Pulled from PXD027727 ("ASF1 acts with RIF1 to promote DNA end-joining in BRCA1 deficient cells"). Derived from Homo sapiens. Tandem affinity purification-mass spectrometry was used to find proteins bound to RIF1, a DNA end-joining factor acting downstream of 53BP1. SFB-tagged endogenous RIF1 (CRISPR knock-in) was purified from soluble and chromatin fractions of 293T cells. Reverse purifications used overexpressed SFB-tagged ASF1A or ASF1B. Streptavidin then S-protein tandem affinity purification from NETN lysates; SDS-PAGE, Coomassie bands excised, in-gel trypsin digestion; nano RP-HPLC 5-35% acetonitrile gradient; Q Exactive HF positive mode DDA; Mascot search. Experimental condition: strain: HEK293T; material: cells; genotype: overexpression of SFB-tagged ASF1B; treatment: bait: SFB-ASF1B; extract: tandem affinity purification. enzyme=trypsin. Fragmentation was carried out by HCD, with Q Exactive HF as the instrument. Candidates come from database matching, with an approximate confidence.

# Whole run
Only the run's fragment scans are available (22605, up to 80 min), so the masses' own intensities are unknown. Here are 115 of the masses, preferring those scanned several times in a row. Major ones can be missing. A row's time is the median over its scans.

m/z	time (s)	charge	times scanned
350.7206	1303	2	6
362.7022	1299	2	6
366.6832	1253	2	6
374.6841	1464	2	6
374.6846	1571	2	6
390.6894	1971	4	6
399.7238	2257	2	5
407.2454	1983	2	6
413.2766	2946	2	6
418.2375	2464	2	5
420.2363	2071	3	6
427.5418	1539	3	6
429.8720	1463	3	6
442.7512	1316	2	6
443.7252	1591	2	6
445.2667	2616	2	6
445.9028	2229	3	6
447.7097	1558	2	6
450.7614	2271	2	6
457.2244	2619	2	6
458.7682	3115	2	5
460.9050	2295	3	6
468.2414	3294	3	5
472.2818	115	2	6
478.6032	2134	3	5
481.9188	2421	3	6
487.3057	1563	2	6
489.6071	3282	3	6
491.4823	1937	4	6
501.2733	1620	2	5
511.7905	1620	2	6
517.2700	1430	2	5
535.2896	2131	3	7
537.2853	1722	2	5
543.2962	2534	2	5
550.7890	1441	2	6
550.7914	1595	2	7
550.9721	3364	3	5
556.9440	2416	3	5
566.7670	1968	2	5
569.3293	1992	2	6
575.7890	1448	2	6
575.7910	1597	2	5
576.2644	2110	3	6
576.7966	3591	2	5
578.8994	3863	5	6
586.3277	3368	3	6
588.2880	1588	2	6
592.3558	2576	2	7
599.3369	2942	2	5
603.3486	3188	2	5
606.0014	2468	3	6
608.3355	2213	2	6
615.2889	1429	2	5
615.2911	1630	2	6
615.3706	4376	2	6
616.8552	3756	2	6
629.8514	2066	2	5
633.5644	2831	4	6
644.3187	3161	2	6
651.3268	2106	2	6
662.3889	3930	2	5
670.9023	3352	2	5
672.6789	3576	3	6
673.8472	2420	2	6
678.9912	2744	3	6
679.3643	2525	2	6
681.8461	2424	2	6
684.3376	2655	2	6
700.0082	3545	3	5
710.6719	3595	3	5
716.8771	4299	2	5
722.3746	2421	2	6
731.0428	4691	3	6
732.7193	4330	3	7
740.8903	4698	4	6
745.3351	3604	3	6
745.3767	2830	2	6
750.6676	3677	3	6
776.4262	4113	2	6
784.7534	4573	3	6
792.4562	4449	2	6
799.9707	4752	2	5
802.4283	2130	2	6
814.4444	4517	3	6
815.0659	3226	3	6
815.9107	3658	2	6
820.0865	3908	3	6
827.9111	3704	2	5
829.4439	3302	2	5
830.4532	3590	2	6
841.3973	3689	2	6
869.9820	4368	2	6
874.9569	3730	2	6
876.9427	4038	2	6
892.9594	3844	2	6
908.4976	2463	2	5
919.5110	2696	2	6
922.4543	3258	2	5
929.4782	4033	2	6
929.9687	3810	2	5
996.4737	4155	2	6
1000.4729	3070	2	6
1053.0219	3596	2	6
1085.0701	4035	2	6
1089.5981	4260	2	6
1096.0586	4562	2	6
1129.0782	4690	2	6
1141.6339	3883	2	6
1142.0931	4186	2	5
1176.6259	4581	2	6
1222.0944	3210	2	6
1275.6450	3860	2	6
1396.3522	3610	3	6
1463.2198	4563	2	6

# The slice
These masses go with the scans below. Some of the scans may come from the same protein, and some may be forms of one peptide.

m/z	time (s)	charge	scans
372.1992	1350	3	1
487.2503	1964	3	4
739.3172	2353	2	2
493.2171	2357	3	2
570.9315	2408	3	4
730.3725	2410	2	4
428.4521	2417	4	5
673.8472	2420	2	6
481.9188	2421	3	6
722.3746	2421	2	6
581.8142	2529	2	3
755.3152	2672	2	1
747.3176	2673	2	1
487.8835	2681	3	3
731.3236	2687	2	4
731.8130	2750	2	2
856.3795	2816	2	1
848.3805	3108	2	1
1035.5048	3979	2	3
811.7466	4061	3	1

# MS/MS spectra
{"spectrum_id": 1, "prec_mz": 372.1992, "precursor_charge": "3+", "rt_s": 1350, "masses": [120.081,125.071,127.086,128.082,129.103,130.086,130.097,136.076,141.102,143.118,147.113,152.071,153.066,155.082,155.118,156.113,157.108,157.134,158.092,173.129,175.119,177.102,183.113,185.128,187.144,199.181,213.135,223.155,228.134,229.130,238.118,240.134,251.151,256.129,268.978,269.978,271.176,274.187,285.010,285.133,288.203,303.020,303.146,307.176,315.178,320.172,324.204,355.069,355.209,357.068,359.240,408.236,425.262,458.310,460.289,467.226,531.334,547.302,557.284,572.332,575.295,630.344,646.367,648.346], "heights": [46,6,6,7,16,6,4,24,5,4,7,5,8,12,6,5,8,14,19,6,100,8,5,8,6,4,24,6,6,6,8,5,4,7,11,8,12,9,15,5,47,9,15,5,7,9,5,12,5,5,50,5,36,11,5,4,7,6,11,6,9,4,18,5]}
Proposed sequence: no peptide assigned

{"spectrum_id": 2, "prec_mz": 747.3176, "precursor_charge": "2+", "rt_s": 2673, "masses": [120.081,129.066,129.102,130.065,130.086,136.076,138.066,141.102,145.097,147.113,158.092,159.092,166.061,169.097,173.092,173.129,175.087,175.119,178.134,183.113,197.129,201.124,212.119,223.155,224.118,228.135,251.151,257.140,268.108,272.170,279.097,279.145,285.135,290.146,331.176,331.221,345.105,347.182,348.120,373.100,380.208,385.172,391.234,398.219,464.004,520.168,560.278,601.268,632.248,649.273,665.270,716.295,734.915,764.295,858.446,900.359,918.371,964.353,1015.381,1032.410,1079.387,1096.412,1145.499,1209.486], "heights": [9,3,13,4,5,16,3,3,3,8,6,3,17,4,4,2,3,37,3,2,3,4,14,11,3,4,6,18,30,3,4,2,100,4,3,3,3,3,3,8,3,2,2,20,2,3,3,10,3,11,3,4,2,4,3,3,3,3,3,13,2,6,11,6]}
Proposed sequence: FHINW[+31.9898]DNNMDR
Confidence: 90%
Fragment ions: {"285.135": "b2", "175.119": "y1", "398.219": "b3", "257.140": "a2", "223.155": "internal HI-28", "649.273": "y5", "120.081": "immonium F", "251.151": "internal HI", "1209.486": "y9", "1096.412": "y8", "158.092": "y1-17", "764.295": "y6", "228.135": "internal IN", "290.146": "y2", "380.208": "b3-18", "159.092": "immonium W", "665.270": "y10-17^2+", "964.353": "y7-18", "632.248": "y5-17", "1079.387": "y8-17"}

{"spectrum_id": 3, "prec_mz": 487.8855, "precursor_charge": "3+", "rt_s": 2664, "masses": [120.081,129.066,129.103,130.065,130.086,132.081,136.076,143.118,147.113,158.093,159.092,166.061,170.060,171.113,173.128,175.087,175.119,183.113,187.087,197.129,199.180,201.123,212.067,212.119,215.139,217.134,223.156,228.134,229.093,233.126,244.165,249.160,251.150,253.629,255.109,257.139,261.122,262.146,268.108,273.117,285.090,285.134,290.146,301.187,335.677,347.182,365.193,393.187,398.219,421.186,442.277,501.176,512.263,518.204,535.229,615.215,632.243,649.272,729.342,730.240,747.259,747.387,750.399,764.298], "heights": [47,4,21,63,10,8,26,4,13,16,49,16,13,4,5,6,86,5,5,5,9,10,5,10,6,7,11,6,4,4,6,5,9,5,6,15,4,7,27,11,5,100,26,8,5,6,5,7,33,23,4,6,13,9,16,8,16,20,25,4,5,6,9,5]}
Against scan 2, this peptide measures about 31.99 Da lighter. Recurring here: that scan's b2, b3, y1, y2, y5 and y6.
Proposed sequence: FHINWDNNMDR
Confidence: 99%
Fragment ions: {"285.134": "b2", "175.119": "y1", "159.092": "immonium W", "120.081": "immonium F", "398.219": "b3", "290.146": "y2", "421.186": "y3", "649.272": "y5", "535.229": "y4", "632.243": "y5-17", "158.093": "y1-17", "257.139": "a2", "512.263": "b4", "223.156": "internal HI-28", "273.117": "y2-17", "251.150": "internal HI", "518.204": "y4-17", "228.134": "internal IN", "365.193": "internal HIN", "764.298": "y6", "229.093": "internal NN"}

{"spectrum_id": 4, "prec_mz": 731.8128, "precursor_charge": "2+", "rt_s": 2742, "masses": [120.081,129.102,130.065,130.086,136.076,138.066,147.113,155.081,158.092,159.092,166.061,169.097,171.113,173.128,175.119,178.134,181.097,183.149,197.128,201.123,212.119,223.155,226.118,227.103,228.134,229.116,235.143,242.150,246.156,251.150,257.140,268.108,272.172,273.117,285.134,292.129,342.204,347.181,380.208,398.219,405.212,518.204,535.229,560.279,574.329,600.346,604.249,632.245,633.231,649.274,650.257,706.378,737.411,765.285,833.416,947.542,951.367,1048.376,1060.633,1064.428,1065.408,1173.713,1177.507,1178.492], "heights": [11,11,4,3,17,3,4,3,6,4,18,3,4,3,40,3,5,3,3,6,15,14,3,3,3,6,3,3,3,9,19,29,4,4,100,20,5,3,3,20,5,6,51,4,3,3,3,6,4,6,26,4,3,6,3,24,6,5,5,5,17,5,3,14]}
Relative to scan 3, the neutral mass is about 0.98 Da heavier. The peaks in common include scan 3's b2, b3, y1 and y4. Moved by the same mass: scan 3's y5 to 650.257, y6 to 765.285.
Proposed sequence: FHINWDN[+0.9840]NMDR
Confidence: 99%
Fragment ions: {"285.134": "b2", "535.229": "y4", "175.119": "y1", "650.257": "y5", "398.219": "b3", "257.140": "a2", "1065.408": "y8", "1178.492": "y9", "223.155": "internal HI-28", "120.081": "immonium F", "251.150": "internal HI", "518.204": "y4-17", "951.367": "y7", "765.285": "y6", "158.092": "y1-17", "632.245": "y5-18", "649.274": "y10-18^2+", "1048.376": "y8-17", "633.231": "y5-17", "273.117": "y2-17", "159.092": "immonium W", "228.134": "internal IN", "380.208": "b3-18"}

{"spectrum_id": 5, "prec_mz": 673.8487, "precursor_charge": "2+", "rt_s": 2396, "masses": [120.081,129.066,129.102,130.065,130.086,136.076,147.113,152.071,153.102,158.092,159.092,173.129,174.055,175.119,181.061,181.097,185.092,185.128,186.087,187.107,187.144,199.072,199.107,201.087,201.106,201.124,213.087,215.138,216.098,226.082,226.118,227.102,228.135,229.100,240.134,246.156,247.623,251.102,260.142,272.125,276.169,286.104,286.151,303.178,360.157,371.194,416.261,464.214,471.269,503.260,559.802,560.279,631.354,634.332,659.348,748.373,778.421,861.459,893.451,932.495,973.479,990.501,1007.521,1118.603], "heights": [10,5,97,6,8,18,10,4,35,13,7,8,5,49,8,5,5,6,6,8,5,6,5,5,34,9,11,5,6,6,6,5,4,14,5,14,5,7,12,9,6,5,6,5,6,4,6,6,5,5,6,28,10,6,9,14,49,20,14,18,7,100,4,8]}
Proposed sequence: PMKPDFSQLQR
Confidence: 99%
Fragment ions: {"990.501": "y8", "175.119": "y1", "778.421": "y6", "201.106": "a2", "229.100": "b2", "893.451": "y7", "158.092": "y1-17", "631.354": "y5", "120.081": "immonium F", "1118.603": "y9", "973.479": "y8-17", "416.261": "y3", "286.151": "y2-17", "360.157": "internal PDF", "559.802": "y9^2+", "303.178": "y2"}

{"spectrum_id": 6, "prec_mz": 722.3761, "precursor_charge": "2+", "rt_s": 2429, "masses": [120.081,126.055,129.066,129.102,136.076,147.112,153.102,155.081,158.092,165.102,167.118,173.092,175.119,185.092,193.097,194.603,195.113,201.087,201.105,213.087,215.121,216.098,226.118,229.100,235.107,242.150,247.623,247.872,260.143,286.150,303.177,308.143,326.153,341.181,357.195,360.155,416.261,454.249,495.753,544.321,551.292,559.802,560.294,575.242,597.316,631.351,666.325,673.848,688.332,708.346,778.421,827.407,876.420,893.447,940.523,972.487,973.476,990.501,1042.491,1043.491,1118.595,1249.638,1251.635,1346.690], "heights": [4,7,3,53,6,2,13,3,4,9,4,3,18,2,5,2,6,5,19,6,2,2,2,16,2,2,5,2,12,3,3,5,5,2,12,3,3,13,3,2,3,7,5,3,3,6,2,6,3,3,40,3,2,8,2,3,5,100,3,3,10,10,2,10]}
Against scan 5, the neutral mass is about 97.05 Da heavier. The peaks in common include scan 5's y2, y3, y5, y6, y7, y8, y9 and y9^2+. Shifted by that mass: scan 5's b2 to 326.153 (b3 here).
Proposed sequence: PPMKPDFSQLQR
Confidence: 99%
Fragment ions: {"990.501": "y8", "778.421": "y6", "201.105": "internal PM-28", "175.119": "y1", "229.100": "internal PM", "454.249": "b4", "260.143": "internal MK", "357.195": "internal PMK", "1346.690": "y11", "1249.638": "y10", "1118.595": "y9", "893.447": "y7", "559.802": "y9^2+", "195.113": "b2", "673.848": "y11^2+", "213.087": "internal PD", "631.351": "y5", "326.153": "b3", "973.476": "y8-17", "308.143": "b3-18", "158.092": "y1-17", "167.118": "a2", "120.081": "immonium F", "495.753": "y8^2+", "360.155": "internal PDF", "575.242": "internal PDFSQ", "303.177": "y2", "286.150": "y2-17", "416.261": "y3", "688.332": "internal PDFSQL", "972.487": "y8-18", "876.420": "y7-17", "185.092": "internal PD-28", "341.181": "internal KPD", "544.321": "y4", "216.098": "internal SQ", "666.325": "b6", "235.107": "internal FS", "242.150": "internal QL"}

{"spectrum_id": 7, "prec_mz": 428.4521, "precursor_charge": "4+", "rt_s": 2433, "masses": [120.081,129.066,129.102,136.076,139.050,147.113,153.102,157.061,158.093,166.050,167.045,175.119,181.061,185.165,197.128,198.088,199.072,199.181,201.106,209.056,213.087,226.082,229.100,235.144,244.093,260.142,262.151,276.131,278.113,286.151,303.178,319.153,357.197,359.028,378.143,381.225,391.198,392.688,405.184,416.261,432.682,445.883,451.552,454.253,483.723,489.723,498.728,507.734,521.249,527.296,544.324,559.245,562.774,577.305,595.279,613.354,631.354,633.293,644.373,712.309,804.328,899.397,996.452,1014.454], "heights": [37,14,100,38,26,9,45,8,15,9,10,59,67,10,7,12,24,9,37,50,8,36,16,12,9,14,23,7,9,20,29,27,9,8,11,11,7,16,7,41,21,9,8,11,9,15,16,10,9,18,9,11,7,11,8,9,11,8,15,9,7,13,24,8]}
Against scan 6, the neutral mass is about 267.04 Da heavier. The peaks in common include scan 6's y1, y2, y3, y4 and y5.
Proposed sequence: ENPPMKPDFSQLQR plus an aluminium ion in place of three protons (+23.958 Da), site not determined
Confidence: 90%
Fragment ions: {"175.119": "y1", "416.261": "y3", "120.081": "immonium F", "226.082": "b2-18", "303.178": "y2", "996.452": "y8-18", "286.151": "y2-17", "527.296": "y4-17", "498.728": "y8-18^2+", "158.093": "y1-17", "899.397": "y7-18", "631.354": "y5", "507.734": "y8^2+", "357.197": "internal PMK", "544.324": "y4", "244.093": "b2", "1014.454": "y8", "562.774": "y9-18^2+"}

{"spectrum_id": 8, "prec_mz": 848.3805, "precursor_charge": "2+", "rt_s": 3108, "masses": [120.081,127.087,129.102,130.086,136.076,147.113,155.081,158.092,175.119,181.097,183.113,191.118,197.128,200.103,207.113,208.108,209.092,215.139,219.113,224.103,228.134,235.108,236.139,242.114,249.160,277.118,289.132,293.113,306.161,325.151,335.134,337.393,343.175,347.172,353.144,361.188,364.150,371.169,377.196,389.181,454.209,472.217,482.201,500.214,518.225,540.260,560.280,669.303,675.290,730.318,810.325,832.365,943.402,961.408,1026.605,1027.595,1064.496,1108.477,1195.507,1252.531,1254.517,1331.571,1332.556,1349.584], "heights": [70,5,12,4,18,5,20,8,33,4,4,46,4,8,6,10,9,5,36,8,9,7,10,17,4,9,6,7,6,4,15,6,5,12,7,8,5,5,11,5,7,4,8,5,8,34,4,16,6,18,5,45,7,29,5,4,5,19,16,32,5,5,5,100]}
Proposed sequence: FAQPGSFEYEYAMR
Confidence: 99%
Fragment ions: {"1349.584": "y11", "120.081": "immonium F", "191.118": "a2", "832.365": "y6", "219.113": "b2", "540.260": "y4", "175.119": "y1", "1252.531": "y10", "961.408": "y7", "155.081": "internal PG", "1108.477": "y8", "730.318": "y12-18^2+", "136.076": "immonium Y", "242.114": "internal PGS", "669.303": "y5", "1195.507": "y9", "347.172": "b3", "377.196": "y3", "277.118": "internal FE", "518.225": "internal PGSFE", "224.103": "internal PGS-18", "158.092": "y1-17", "200.103": "internal AQ", "293.113": "internal EY", "943.402": "y7-18", "235.108": "internal SF", "306.161": "y2", "289.132": "y2-17", "207.113": "internal SF-28", "675.290": "y11^2+", "127.087": "internal PG-28", "1332.556": "y11-17", "1331.571": "y11-18", "364.150": "internal SFE", "389.181": "internal PGSF"}

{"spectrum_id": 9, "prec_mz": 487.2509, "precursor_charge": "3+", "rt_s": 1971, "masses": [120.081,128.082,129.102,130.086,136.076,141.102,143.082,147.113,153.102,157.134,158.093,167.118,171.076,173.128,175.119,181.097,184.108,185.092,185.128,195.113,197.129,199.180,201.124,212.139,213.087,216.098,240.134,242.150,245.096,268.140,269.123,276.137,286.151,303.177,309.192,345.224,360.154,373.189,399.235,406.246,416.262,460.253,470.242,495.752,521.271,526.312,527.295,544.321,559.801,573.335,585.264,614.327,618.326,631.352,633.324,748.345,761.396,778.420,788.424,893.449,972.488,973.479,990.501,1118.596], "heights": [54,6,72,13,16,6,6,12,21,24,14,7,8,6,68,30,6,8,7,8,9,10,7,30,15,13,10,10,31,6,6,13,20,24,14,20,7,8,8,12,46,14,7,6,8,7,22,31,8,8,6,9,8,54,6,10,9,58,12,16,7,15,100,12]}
Relative to scan 6, the neutral mass is about 15.99 Da heavier. Shared peaks include that scan's y4, y5, y6, y7, y8, y8^2+, y9 and y9^2+. Shifted by that mass: scan 6's b4 to 470.242.
Proposed sequence: PPM[+15.9949]KPDFSQLQR
Confidence: 98%
Fragment ions: {"990.501": "y8", "175.119": "y1", "778.420": "y6", "631.352": "y5", "120.081": "immonium F", "416.262": "y3", "245.096": "internal PM[+15.9949]", "544.321": "y4", "303.177": "y2", "527.295": "y4-17", "286.151": "y2-17", "893.449": "y7", "213.087": "internal PD", "973.479": "y8-17", "158.093": "y1-17", "276.137": "internal M[+15.9949]K", "216.098": "internal SQ", "1118.596": "y9", "406.246": "b4-64", "242.150": "internal QL", "614.327": "y5-17", "761.396": "y6-17", "373.189": "internal PM[+15.9949]K", "195.113": "b2", "399.235": "y3-17", "559.801": "y9^2+", "618.326": "b6-64", "185.092": "internal PD-28", "972.488": "y8-18", "167.118": "a2", "360.154": "internal PDF", "526.312": "y4-18", "470.242": "b4", "633.324": "y10^2+", "495.752": "y8^2+"}

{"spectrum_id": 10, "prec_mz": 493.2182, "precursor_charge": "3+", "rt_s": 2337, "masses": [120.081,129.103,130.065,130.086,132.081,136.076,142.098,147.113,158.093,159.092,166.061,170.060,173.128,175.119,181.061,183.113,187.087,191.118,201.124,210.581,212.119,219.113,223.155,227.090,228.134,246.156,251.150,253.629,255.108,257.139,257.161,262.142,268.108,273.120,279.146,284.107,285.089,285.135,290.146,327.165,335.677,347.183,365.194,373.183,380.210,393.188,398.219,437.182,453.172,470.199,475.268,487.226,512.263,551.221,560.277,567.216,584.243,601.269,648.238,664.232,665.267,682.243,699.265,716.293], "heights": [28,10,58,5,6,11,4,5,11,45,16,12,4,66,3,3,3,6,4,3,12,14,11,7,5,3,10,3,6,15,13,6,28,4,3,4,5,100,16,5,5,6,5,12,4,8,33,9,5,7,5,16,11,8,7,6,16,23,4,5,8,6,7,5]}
Against scan 3, the neutral mass is about 16.00 Da heavier. The peaks in common include that scan's b2, b3, b4, y1 and y2. Moved by the same mass: scan 3's y3 to 437.182, y4 to 551.221, y5 to 665.267.
Proposed sequence: FHINWDNNM[+15.9949]DR
Confidence: 99%
Fragment ions: {"285.135": "b2", "175.119": "y1", "159.092": "immonium W", "398.219": "b3", "120.081": "immonium F", "601.269": "y5-64", "487.226": "y4-64", "290.146": "y2", "257.139": "a2", "373.183": "y3-64", "512.263": "b4", "158.093": "y1-17", "223.155": "internal HI-28", "251.150": "internal HI", "437.182": "y3", "665.267": "y5", "551.221": "y4", "365.194": "internal HIN", "716.293": "y6-64", "228.134": "internal IN", "273.120": "y2-17", "648.238": "y5-17", "380.210": "b3-18", "210.581": "y3-17^2+"}

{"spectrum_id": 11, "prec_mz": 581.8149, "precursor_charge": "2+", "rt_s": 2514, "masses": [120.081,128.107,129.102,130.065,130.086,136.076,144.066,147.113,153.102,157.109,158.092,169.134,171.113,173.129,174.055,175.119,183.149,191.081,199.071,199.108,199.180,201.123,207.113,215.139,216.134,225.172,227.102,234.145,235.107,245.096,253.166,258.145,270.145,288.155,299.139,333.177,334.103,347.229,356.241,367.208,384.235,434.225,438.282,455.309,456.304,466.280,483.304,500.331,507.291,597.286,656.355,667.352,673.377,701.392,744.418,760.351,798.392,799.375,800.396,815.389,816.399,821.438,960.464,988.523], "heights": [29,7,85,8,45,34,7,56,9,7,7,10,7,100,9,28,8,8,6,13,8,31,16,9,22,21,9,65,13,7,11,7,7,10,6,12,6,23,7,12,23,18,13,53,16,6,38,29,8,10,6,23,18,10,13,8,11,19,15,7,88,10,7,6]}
Proposed sequence: no peptide assigned

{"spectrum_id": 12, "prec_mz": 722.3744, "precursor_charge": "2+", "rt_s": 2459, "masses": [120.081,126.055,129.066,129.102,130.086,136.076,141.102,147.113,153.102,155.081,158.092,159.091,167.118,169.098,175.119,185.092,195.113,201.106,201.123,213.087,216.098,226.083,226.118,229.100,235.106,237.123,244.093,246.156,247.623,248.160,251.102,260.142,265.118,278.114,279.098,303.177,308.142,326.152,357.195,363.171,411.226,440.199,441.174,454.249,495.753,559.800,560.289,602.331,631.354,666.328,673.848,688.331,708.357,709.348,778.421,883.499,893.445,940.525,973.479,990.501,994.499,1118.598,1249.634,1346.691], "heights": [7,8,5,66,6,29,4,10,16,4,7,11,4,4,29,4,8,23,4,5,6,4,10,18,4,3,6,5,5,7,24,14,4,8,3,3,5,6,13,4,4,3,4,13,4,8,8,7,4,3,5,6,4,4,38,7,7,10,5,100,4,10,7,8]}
Same precursor as scan 6 and at about the same time. The peaks in common include that scan's y7, y8, y8^2+, y9, y9^2+, y10, y11 and y11^2+.
Proposed sequence: PPMKPDFSQLQR
Confidence: 99%
Fragment ions: {"990.501": "y8", "778.421": "y6", "175.119": "y1", "201.106": "internal PM-28", "229.100": "internal PM", "260.142": "internal MK", "454.249": "b4", "357.195": "internal PMK", "1118.598": "y9", "1346.691": "y11", "195.113": "b2", "559.800": "y9^2+", "158.092": "y1-17", "1249.634": "y10", "893.445": "y7", "120.081": "immonium F", "216.098": "internal SQ", "326.152": "b3", "688.331": "internal PDFSQL", "308.142": "b3-18", "973.479": "y8-17", "213.087": "internal PD", "673.848": "y11^2+", "631.354": "y5", "235.106": "internal FS", "167.118": "a2", "495.753": "y8^2+", "185.092": "internal PD-28", "303.177": "y2", "666.328": "b6"}

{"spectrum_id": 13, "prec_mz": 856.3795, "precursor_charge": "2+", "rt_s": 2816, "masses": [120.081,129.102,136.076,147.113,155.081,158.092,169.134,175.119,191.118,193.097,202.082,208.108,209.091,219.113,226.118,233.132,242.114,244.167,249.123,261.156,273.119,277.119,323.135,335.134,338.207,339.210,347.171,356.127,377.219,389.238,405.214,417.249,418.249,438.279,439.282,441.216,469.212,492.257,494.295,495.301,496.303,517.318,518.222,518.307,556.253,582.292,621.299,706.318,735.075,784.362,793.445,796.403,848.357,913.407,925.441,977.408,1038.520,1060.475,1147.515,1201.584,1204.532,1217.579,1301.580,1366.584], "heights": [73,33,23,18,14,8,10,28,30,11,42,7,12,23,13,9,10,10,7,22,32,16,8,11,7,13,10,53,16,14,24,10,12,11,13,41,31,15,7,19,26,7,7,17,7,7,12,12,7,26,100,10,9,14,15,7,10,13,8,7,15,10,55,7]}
Compared with scan 8, this peptide measures about 16.00 Da heavier. Recurring here: that scan's b2, b3 and y1. Moved by the same mass: scan 8's y4 to 556.253, y6 to 848.357, y7 to 977.408.
Proposed sequence: FAQPGSFEYEYAM[+15.9949]R
Confidence: 90%
Fragment ions: {"120.081": "immonium F", "1301.580": "y11-64", "191.118": "a2", "175.119": "y1", "784.362": "y6-64", "219.113": "b2", "136.076": "immonium Y", "1204.532": "y10-64", "492.257": "y4-64", "913.407": "y7-64", "1060.475": "y8-64", "621.299": "y5-64", "347.171": "b3", "848.357": "y6", "158.092": "y1-17", "556.253": "y4", "977.408": "y7"}

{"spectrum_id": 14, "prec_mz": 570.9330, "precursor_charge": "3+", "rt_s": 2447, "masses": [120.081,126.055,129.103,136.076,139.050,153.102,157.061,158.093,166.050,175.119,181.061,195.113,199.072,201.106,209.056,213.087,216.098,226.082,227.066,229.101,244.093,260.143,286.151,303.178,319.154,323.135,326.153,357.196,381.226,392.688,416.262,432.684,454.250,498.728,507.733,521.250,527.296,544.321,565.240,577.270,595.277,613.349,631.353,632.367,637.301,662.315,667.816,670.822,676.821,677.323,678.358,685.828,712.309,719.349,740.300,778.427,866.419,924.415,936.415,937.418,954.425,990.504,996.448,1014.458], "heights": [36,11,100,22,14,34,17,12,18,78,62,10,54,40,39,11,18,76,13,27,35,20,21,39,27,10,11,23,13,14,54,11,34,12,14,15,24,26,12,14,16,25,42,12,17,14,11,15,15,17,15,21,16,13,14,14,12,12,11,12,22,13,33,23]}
The same neutral mass as scan 7, at another charge and at about the same time. The peaks in common include scan 7's b2, y1, y2, y3, y4, y5, y8 and y8^2+.
Proposed sequence: ENPPMKPDFSQLQR plus an aluminium ion in place of three protons (+23.958 Da), site not determined
Confidence: 90%
Fragment ions: {"175.119": "y1", "226.082": "b2-18", "416.262": "y3", "631.353": "y5", "201.106": "internal PM-28", "303.178": "y2", "120.081": "immonium F", "244.093": "b2", "454.250": "internal PPMK", "996.448": "y8-18", "229.101": "internal PM", "544.321": "y4", "527.296": "y4-17", "1014.458": "y8", "357.196": "internal PMK", "685.828": "y11^2+", "286.151": "y2-17", "260.143": "internal MK", "216.098": "a2", "677.323": "y11-18^2+ isotope", "637.301": "y10^2+", "676.821": "y11-18^2+", "778.427": "y6", "740.300": "internal PMKPD[+23.9581]F", "507.733": "y8^2+", "227.066": "b2-17", "498.728": "y8-18^2+", "158.093": "y1-17", "326.153": "internal PPM", "323.135": "b3-18", "195.113": "internal PP"}

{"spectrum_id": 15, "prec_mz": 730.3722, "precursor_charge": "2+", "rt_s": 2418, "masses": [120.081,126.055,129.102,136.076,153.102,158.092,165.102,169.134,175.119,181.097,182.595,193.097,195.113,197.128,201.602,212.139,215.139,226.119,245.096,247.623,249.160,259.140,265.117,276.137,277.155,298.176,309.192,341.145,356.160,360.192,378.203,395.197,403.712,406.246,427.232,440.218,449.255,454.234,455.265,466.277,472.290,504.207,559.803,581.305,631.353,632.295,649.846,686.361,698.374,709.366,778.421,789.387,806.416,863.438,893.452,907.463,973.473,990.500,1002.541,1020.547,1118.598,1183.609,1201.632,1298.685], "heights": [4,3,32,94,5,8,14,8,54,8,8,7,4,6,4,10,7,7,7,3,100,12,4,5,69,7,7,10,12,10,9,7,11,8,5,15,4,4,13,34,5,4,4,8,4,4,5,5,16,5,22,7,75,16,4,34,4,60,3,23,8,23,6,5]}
The same neutral mass as scan 9, at another charge, but 7 min later. Recurring here: that scan's b2, y1, y5, y6, y7, y8, y9 and y9^2+.
Proposed sequence: PPM[+15.9949]KPDFSQLQR
Confidence: 99%
Fragment ions: {"990.500": "y8", "175.119": "y1", "778.421": "y6", "698.374": "precursor-64^2+", "158.092": "y1-17", "1118.598": "y9", "406.246": "b4-64", "1201.632": "y10-64", "1298.685": "y11-64", "195.113": "b2", "559.803": "y9^2+", "893.452": "y7", "120.081": "immonium F", "631.353": "y5", "973.473": "y8-17"}

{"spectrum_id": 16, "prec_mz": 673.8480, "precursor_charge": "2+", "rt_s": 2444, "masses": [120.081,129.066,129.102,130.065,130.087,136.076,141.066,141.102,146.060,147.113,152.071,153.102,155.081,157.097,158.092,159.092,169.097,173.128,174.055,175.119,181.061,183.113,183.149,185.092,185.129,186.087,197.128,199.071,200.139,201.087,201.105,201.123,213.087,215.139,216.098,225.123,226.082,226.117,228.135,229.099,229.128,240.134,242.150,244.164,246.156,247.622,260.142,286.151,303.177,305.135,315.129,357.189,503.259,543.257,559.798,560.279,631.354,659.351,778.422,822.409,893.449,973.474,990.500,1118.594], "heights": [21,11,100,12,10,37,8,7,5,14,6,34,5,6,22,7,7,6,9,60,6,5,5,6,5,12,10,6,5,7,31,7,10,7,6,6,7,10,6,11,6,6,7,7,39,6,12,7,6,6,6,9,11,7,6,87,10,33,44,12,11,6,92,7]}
The same precursor as scan 5. Shared peaks include that scan's y1, y2, y5, y6, y7, y8, y9 and y9^2+.
Proposed sequence: PMKPDFSQLQR
Confidence: 99%
Fragment ions: {"990.500": "y8", "175.119": "y1", "778.422": "y6", "201.105": "a2", "158.092": "y1-17", "120.081": "immonium F", "893.449": "y7", "229.099": "b2", "631.354": "y5", "357.189": "b3", "1118.594": "y9", "286.151": "y2-17", "559.798": "y9^2+", "973.474": "y8-17", "303.177": "y2"}

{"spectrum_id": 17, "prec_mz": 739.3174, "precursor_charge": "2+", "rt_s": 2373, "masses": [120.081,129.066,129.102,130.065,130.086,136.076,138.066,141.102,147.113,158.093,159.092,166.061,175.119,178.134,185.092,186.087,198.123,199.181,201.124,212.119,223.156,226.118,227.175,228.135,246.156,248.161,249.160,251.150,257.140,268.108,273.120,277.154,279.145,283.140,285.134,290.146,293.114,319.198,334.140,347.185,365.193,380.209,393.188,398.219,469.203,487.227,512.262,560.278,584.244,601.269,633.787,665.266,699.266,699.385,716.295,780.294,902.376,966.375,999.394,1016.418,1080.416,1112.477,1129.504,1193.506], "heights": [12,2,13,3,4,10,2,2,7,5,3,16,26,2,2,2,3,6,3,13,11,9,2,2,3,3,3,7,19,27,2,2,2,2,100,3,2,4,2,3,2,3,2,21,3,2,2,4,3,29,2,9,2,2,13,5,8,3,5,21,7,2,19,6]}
The same neutral mass as scan 10, in a different charge state. Recurring here: scan 10's b2, b3, b4, y1, y2 and y5.
Proposed sequence: FHINWDNNM[+15.9949]DR
Confidence: 99%
Fragment ions: {"285.134": "b2", "601.269": "y5-64", "175.119": "y1", "1016.418": "y8-64", "398.219": "b3", "1129.504": "y9-64", "257.140": "a2", "716.295": "y6-64", "120.081": "immonium F", "223.156": "internal HI-28", "665.266": "y5", "902.376": "y7-64", "251.150": "internal HI", "1080.416": "y8", "1193.506": "y9", "780.294": "y6", "158.093": "y1-17", "290.146": "y2", "380.209": "b3-18", "159.092": "immonium W", "966.375": "y7", "365.193": "internal HIN", "487.227": "y4-64", "512.262": "b4", "273.120": "y2-17", "228.135": "internal IN"}

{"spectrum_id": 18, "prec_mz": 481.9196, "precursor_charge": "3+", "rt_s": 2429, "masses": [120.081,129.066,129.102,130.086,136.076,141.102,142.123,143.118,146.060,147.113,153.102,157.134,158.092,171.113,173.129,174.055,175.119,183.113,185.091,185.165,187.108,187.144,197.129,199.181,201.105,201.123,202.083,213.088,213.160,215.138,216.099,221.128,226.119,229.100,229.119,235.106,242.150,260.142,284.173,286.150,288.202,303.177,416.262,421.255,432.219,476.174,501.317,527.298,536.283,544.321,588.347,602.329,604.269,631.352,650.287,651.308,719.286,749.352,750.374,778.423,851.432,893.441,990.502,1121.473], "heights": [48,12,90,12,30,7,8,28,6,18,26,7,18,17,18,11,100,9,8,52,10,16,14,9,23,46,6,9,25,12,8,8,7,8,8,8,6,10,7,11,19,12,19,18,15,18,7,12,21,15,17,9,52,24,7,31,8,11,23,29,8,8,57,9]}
Same neutral mass as scan 6, at another charge and at about the same time. Shared peaks include that scan's y1, y2, y3, y4, y5, y6, y7 and y8.
Proposed sequence: PPMKPDFSQLQR
Confidence: 99%
Fragment ions: {"175.119": "y1", "990.502": "y8", "120.081": "immonium F", "778.423": "y6", "631.352": "y5", "416.262": "y3", "158.092": "y1-17", "544.321": "y4", "527.298": "y4-17", "303.177": "y2", "286.150": "y2-17", "893.441": "y7"}

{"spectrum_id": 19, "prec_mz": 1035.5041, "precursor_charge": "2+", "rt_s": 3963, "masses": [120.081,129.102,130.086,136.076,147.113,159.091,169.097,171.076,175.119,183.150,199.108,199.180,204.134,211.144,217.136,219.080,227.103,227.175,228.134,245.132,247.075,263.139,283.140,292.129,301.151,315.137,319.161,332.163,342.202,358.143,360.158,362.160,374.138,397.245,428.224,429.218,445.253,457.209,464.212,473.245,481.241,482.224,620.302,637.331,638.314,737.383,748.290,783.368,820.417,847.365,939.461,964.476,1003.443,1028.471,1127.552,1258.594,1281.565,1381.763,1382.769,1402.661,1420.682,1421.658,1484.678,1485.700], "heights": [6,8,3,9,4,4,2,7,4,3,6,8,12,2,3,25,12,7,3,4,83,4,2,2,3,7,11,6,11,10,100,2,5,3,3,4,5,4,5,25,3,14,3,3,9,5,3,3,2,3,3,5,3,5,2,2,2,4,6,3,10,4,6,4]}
Proposed sequence: no reliable match

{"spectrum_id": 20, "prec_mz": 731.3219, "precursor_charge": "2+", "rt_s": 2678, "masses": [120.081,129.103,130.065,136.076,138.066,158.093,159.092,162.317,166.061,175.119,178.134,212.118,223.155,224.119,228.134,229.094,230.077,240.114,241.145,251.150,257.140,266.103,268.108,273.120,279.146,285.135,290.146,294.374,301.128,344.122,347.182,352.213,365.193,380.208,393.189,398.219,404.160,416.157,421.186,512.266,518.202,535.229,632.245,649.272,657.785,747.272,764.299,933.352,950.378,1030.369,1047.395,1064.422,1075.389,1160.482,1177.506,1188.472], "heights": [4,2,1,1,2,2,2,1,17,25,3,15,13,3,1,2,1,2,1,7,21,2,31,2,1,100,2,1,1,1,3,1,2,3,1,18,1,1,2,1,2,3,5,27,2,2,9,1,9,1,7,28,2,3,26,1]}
The same neutral mass as scan 3, in a different charge state and at about the same time. Recurring here: scan 3's b3, b4, y1, y2, y3, y4, y5 and y6.
Proposed sequence: FHINWDNNMDR
Confidence: 99%
Fragment ions: {"285.135": "b2", "1064.422": "y8", "649.272": "y5", "1177.506": "y9", "175.119": "y1", "257.140": "a2", "398.219": "b3", "223.155": "internal HI-28", "950.378": "y7", "764.299": "y6", "1047.395": "y8-17", "251.150": "internal HI", "632.245": "y5-17", "120.081": "immonium F", "380.208": "b3-18", "1160.482": "y9-17", "535.229": "y4", "158.093": "y1-17", "290.146": "y2", "518.202": "y4-17", "159.092": "immonium W", "657.785": "y10^2+", "421.186": "y3", "747.272": "y6-17", "273.120": "y2-17", "229.094": "internal NN", "365.193": "internal HIN", "512.266": "b4", "228.134": "internal IN", "933.352": "y7-17", "301.128": "internal NW", "404.160": "y3-17", "230.077": "internal DN", "416.157": "internal NWD", "344.122": "internal DNN"}

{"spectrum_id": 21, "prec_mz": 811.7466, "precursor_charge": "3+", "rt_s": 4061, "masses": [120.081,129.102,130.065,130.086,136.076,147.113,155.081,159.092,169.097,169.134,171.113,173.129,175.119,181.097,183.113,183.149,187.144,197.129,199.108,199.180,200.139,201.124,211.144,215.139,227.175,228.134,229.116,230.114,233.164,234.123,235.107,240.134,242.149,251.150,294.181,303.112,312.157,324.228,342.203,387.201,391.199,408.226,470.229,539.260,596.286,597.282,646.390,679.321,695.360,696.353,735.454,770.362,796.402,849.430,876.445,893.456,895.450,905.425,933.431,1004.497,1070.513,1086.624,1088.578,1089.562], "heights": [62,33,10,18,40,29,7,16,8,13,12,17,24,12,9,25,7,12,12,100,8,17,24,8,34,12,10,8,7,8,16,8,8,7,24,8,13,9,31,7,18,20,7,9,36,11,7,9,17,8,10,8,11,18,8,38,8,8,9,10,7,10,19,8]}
Proposed sequence: LLDFGSLSNLQVTQPTVGMNFK plus an aluminium ion in place of three protons (+23.958 Da), site not determined
Confidence: 40%
Fragment ions: {"199.180": "a2", "120.081": "immonium F", "893.456": "y8", "596.286": "y5", "227.175": "b2", "129.102": "y1-18", "147.113": "y1", "294.181": "y2", "408.226": "y3", "391.199": "y3-17", "130.086": "y1-17", "201.124": "internal SL", "695.360": "y6", "173.129": "internal SL-28", "228.134": "internal NL", "199.108": "internal PT", "171.113": "internal PT-28", "181.097": "internal PT-18", "796.402": "y7", "183.113": "internal SL-18", "539.260": "y4", "303.112": "internal GMN", "200.139": "internal NL-28", "230.114": "internal TQ", "770.362": "b7", "242.149": "internal LQ"}

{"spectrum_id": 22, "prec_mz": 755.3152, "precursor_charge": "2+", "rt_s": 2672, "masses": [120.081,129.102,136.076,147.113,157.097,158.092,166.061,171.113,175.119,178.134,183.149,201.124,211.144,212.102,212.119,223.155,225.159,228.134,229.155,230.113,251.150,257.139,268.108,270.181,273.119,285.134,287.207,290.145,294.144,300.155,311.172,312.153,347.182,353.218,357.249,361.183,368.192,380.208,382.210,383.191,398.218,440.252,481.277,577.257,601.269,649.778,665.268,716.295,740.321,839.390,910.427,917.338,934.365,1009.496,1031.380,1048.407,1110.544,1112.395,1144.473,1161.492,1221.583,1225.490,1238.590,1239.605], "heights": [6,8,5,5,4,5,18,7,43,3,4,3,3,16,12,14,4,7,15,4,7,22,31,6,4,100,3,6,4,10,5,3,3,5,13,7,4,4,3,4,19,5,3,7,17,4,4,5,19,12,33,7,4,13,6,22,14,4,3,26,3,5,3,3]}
Compared with scan 2, the neutral mass is about 16.00 Da heavier. Shared peaks include scan 2's b2, b3, y1 and y2. Moved by the same mass: scan 2's y5 to 665.268, y8 to 1112.395, y9 to 1225.490.
Proposed sequence: FHINW[+31.9898]DNNM[+15.9949]DR
Confidence: 85%
Fragment ions: {"285.134": "b2", "175.119": "y1", "1161.492": "y9-64", "1048.407": "y8-64", "257.139": "a2", "398.218": "b3", "601.269": "y5-64", "120.081": "immonium F", "290.145": "y2", "716.295": "y6-64", "158.092": "y1-17", "1225.490": "y9", "665.268": "y5", "380.208": "b3-18", "273.119": "y2-17", "934.365": "y7-64", "1112.395": "y8"}

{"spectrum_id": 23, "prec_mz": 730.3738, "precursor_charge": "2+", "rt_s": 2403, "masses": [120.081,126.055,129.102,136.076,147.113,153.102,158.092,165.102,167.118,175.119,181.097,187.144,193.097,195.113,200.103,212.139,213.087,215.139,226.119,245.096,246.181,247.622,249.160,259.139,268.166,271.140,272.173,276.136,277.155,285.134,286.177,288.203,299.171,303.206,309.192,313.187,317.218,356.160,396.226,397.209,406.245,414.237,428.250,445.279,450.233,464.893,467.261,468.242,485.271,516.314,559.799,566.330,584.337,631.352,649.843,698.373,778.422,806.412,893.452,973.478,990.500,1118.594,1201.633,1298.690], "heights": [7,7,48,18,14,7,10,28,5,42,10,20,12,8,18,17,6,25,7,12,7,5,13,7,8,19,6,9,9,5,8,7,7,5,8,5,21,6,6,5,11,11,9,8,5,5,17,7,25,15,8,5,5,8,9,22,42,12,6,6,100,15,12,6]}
Same neutral mass as scan 9, at another charge, but 7 min later. Shared peaks include that scan's b2, y1, y5, y6, y7, y8, y9 and y9^2+.
Proposed sequence: PPM[+15.9949]KPDFSQLQR
Confidence: 98%
Fragment ions: {"990.500": "y8", "778.422": "y6", "175.119": "y1", "698.373": "precursor-64^2+", "1118.594": "y9", "1201.633": "y10-64", "406.245": "b4-64", "158.092": "y1-17", "559.799": "y9^2+", "195.113": "b2", "631.352": "y5", "120.081": "immonium F", "1298.690": "y11-64", "893.452": "y7", "973.478": "y8-17", "167.118": "a2"}

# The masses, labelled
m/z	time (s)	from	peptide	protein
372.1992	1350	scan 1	no label	-
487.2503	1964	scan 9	PPM[+15.9949]KPDFSQLQR	ASF1B
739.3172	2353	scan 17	FHINWDNNM[+15.9949]DR	ASF1B
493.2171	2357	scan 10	FHINWDNNM[+15.9949]DR	ASF1B
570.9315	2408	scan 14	ENPPMKPDFSQLQR with an aluminium ion in place of three protons (+23.958 Da) (unlocalised)	ASF1B
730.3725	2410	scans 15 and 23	PPM[+15.9949]KPDFSQLQR	ASF1B
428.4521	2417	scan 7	ENPPMKPDFSQLQR and an aluminium ion in place of three protons (+23.958 Da), position not fixed by the fragments	ASF1B
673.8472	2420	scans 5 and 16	PMKPDFSQLQR	ASF1B
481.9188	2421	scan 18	PPMKPDFSQLQR	ASF1B
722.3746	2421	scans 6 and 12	PPMKPDFSQLQR	ASF1B
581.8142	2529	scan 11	no label	-
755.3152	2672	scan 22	FHINW[+31.9898]DNNM[+15.9949]DR	ASF1B
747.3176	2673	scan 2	FHINW[+31.9898]DNNMDR	ASF1B
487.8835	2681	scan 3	FHINWDNNMDR	ASF1B
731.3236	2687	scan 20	FHINWDNNMDR	ASF1B
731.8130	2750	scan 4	FHINWDN[+0.9840]NMDR	ASF1B
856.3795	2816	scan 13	FAQPGSFEYEYAM[+15.9949]R	NONO
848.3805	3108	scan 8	FAQPGSFEYEYAMR	NONO
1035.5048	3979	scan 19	no label	-
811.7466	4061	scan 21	LLDFGSLSNLQVTQPTVGMNFK + an aluminium ion in place of three protons (+23.958 Da) (site open) (only a guess)	RPS17, if the peptide is right

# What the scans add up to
- Scans 2, 3, 4, 5, 6, 7, 9, 10, 12, 14, 15, 16, 17, 18, 20, 22 and 23: 4 peptides of Histone chaperone ASF1B (ASF1B, Q9NVP2). These scans cover residues 124-137 and 149-159 of its 202 residues.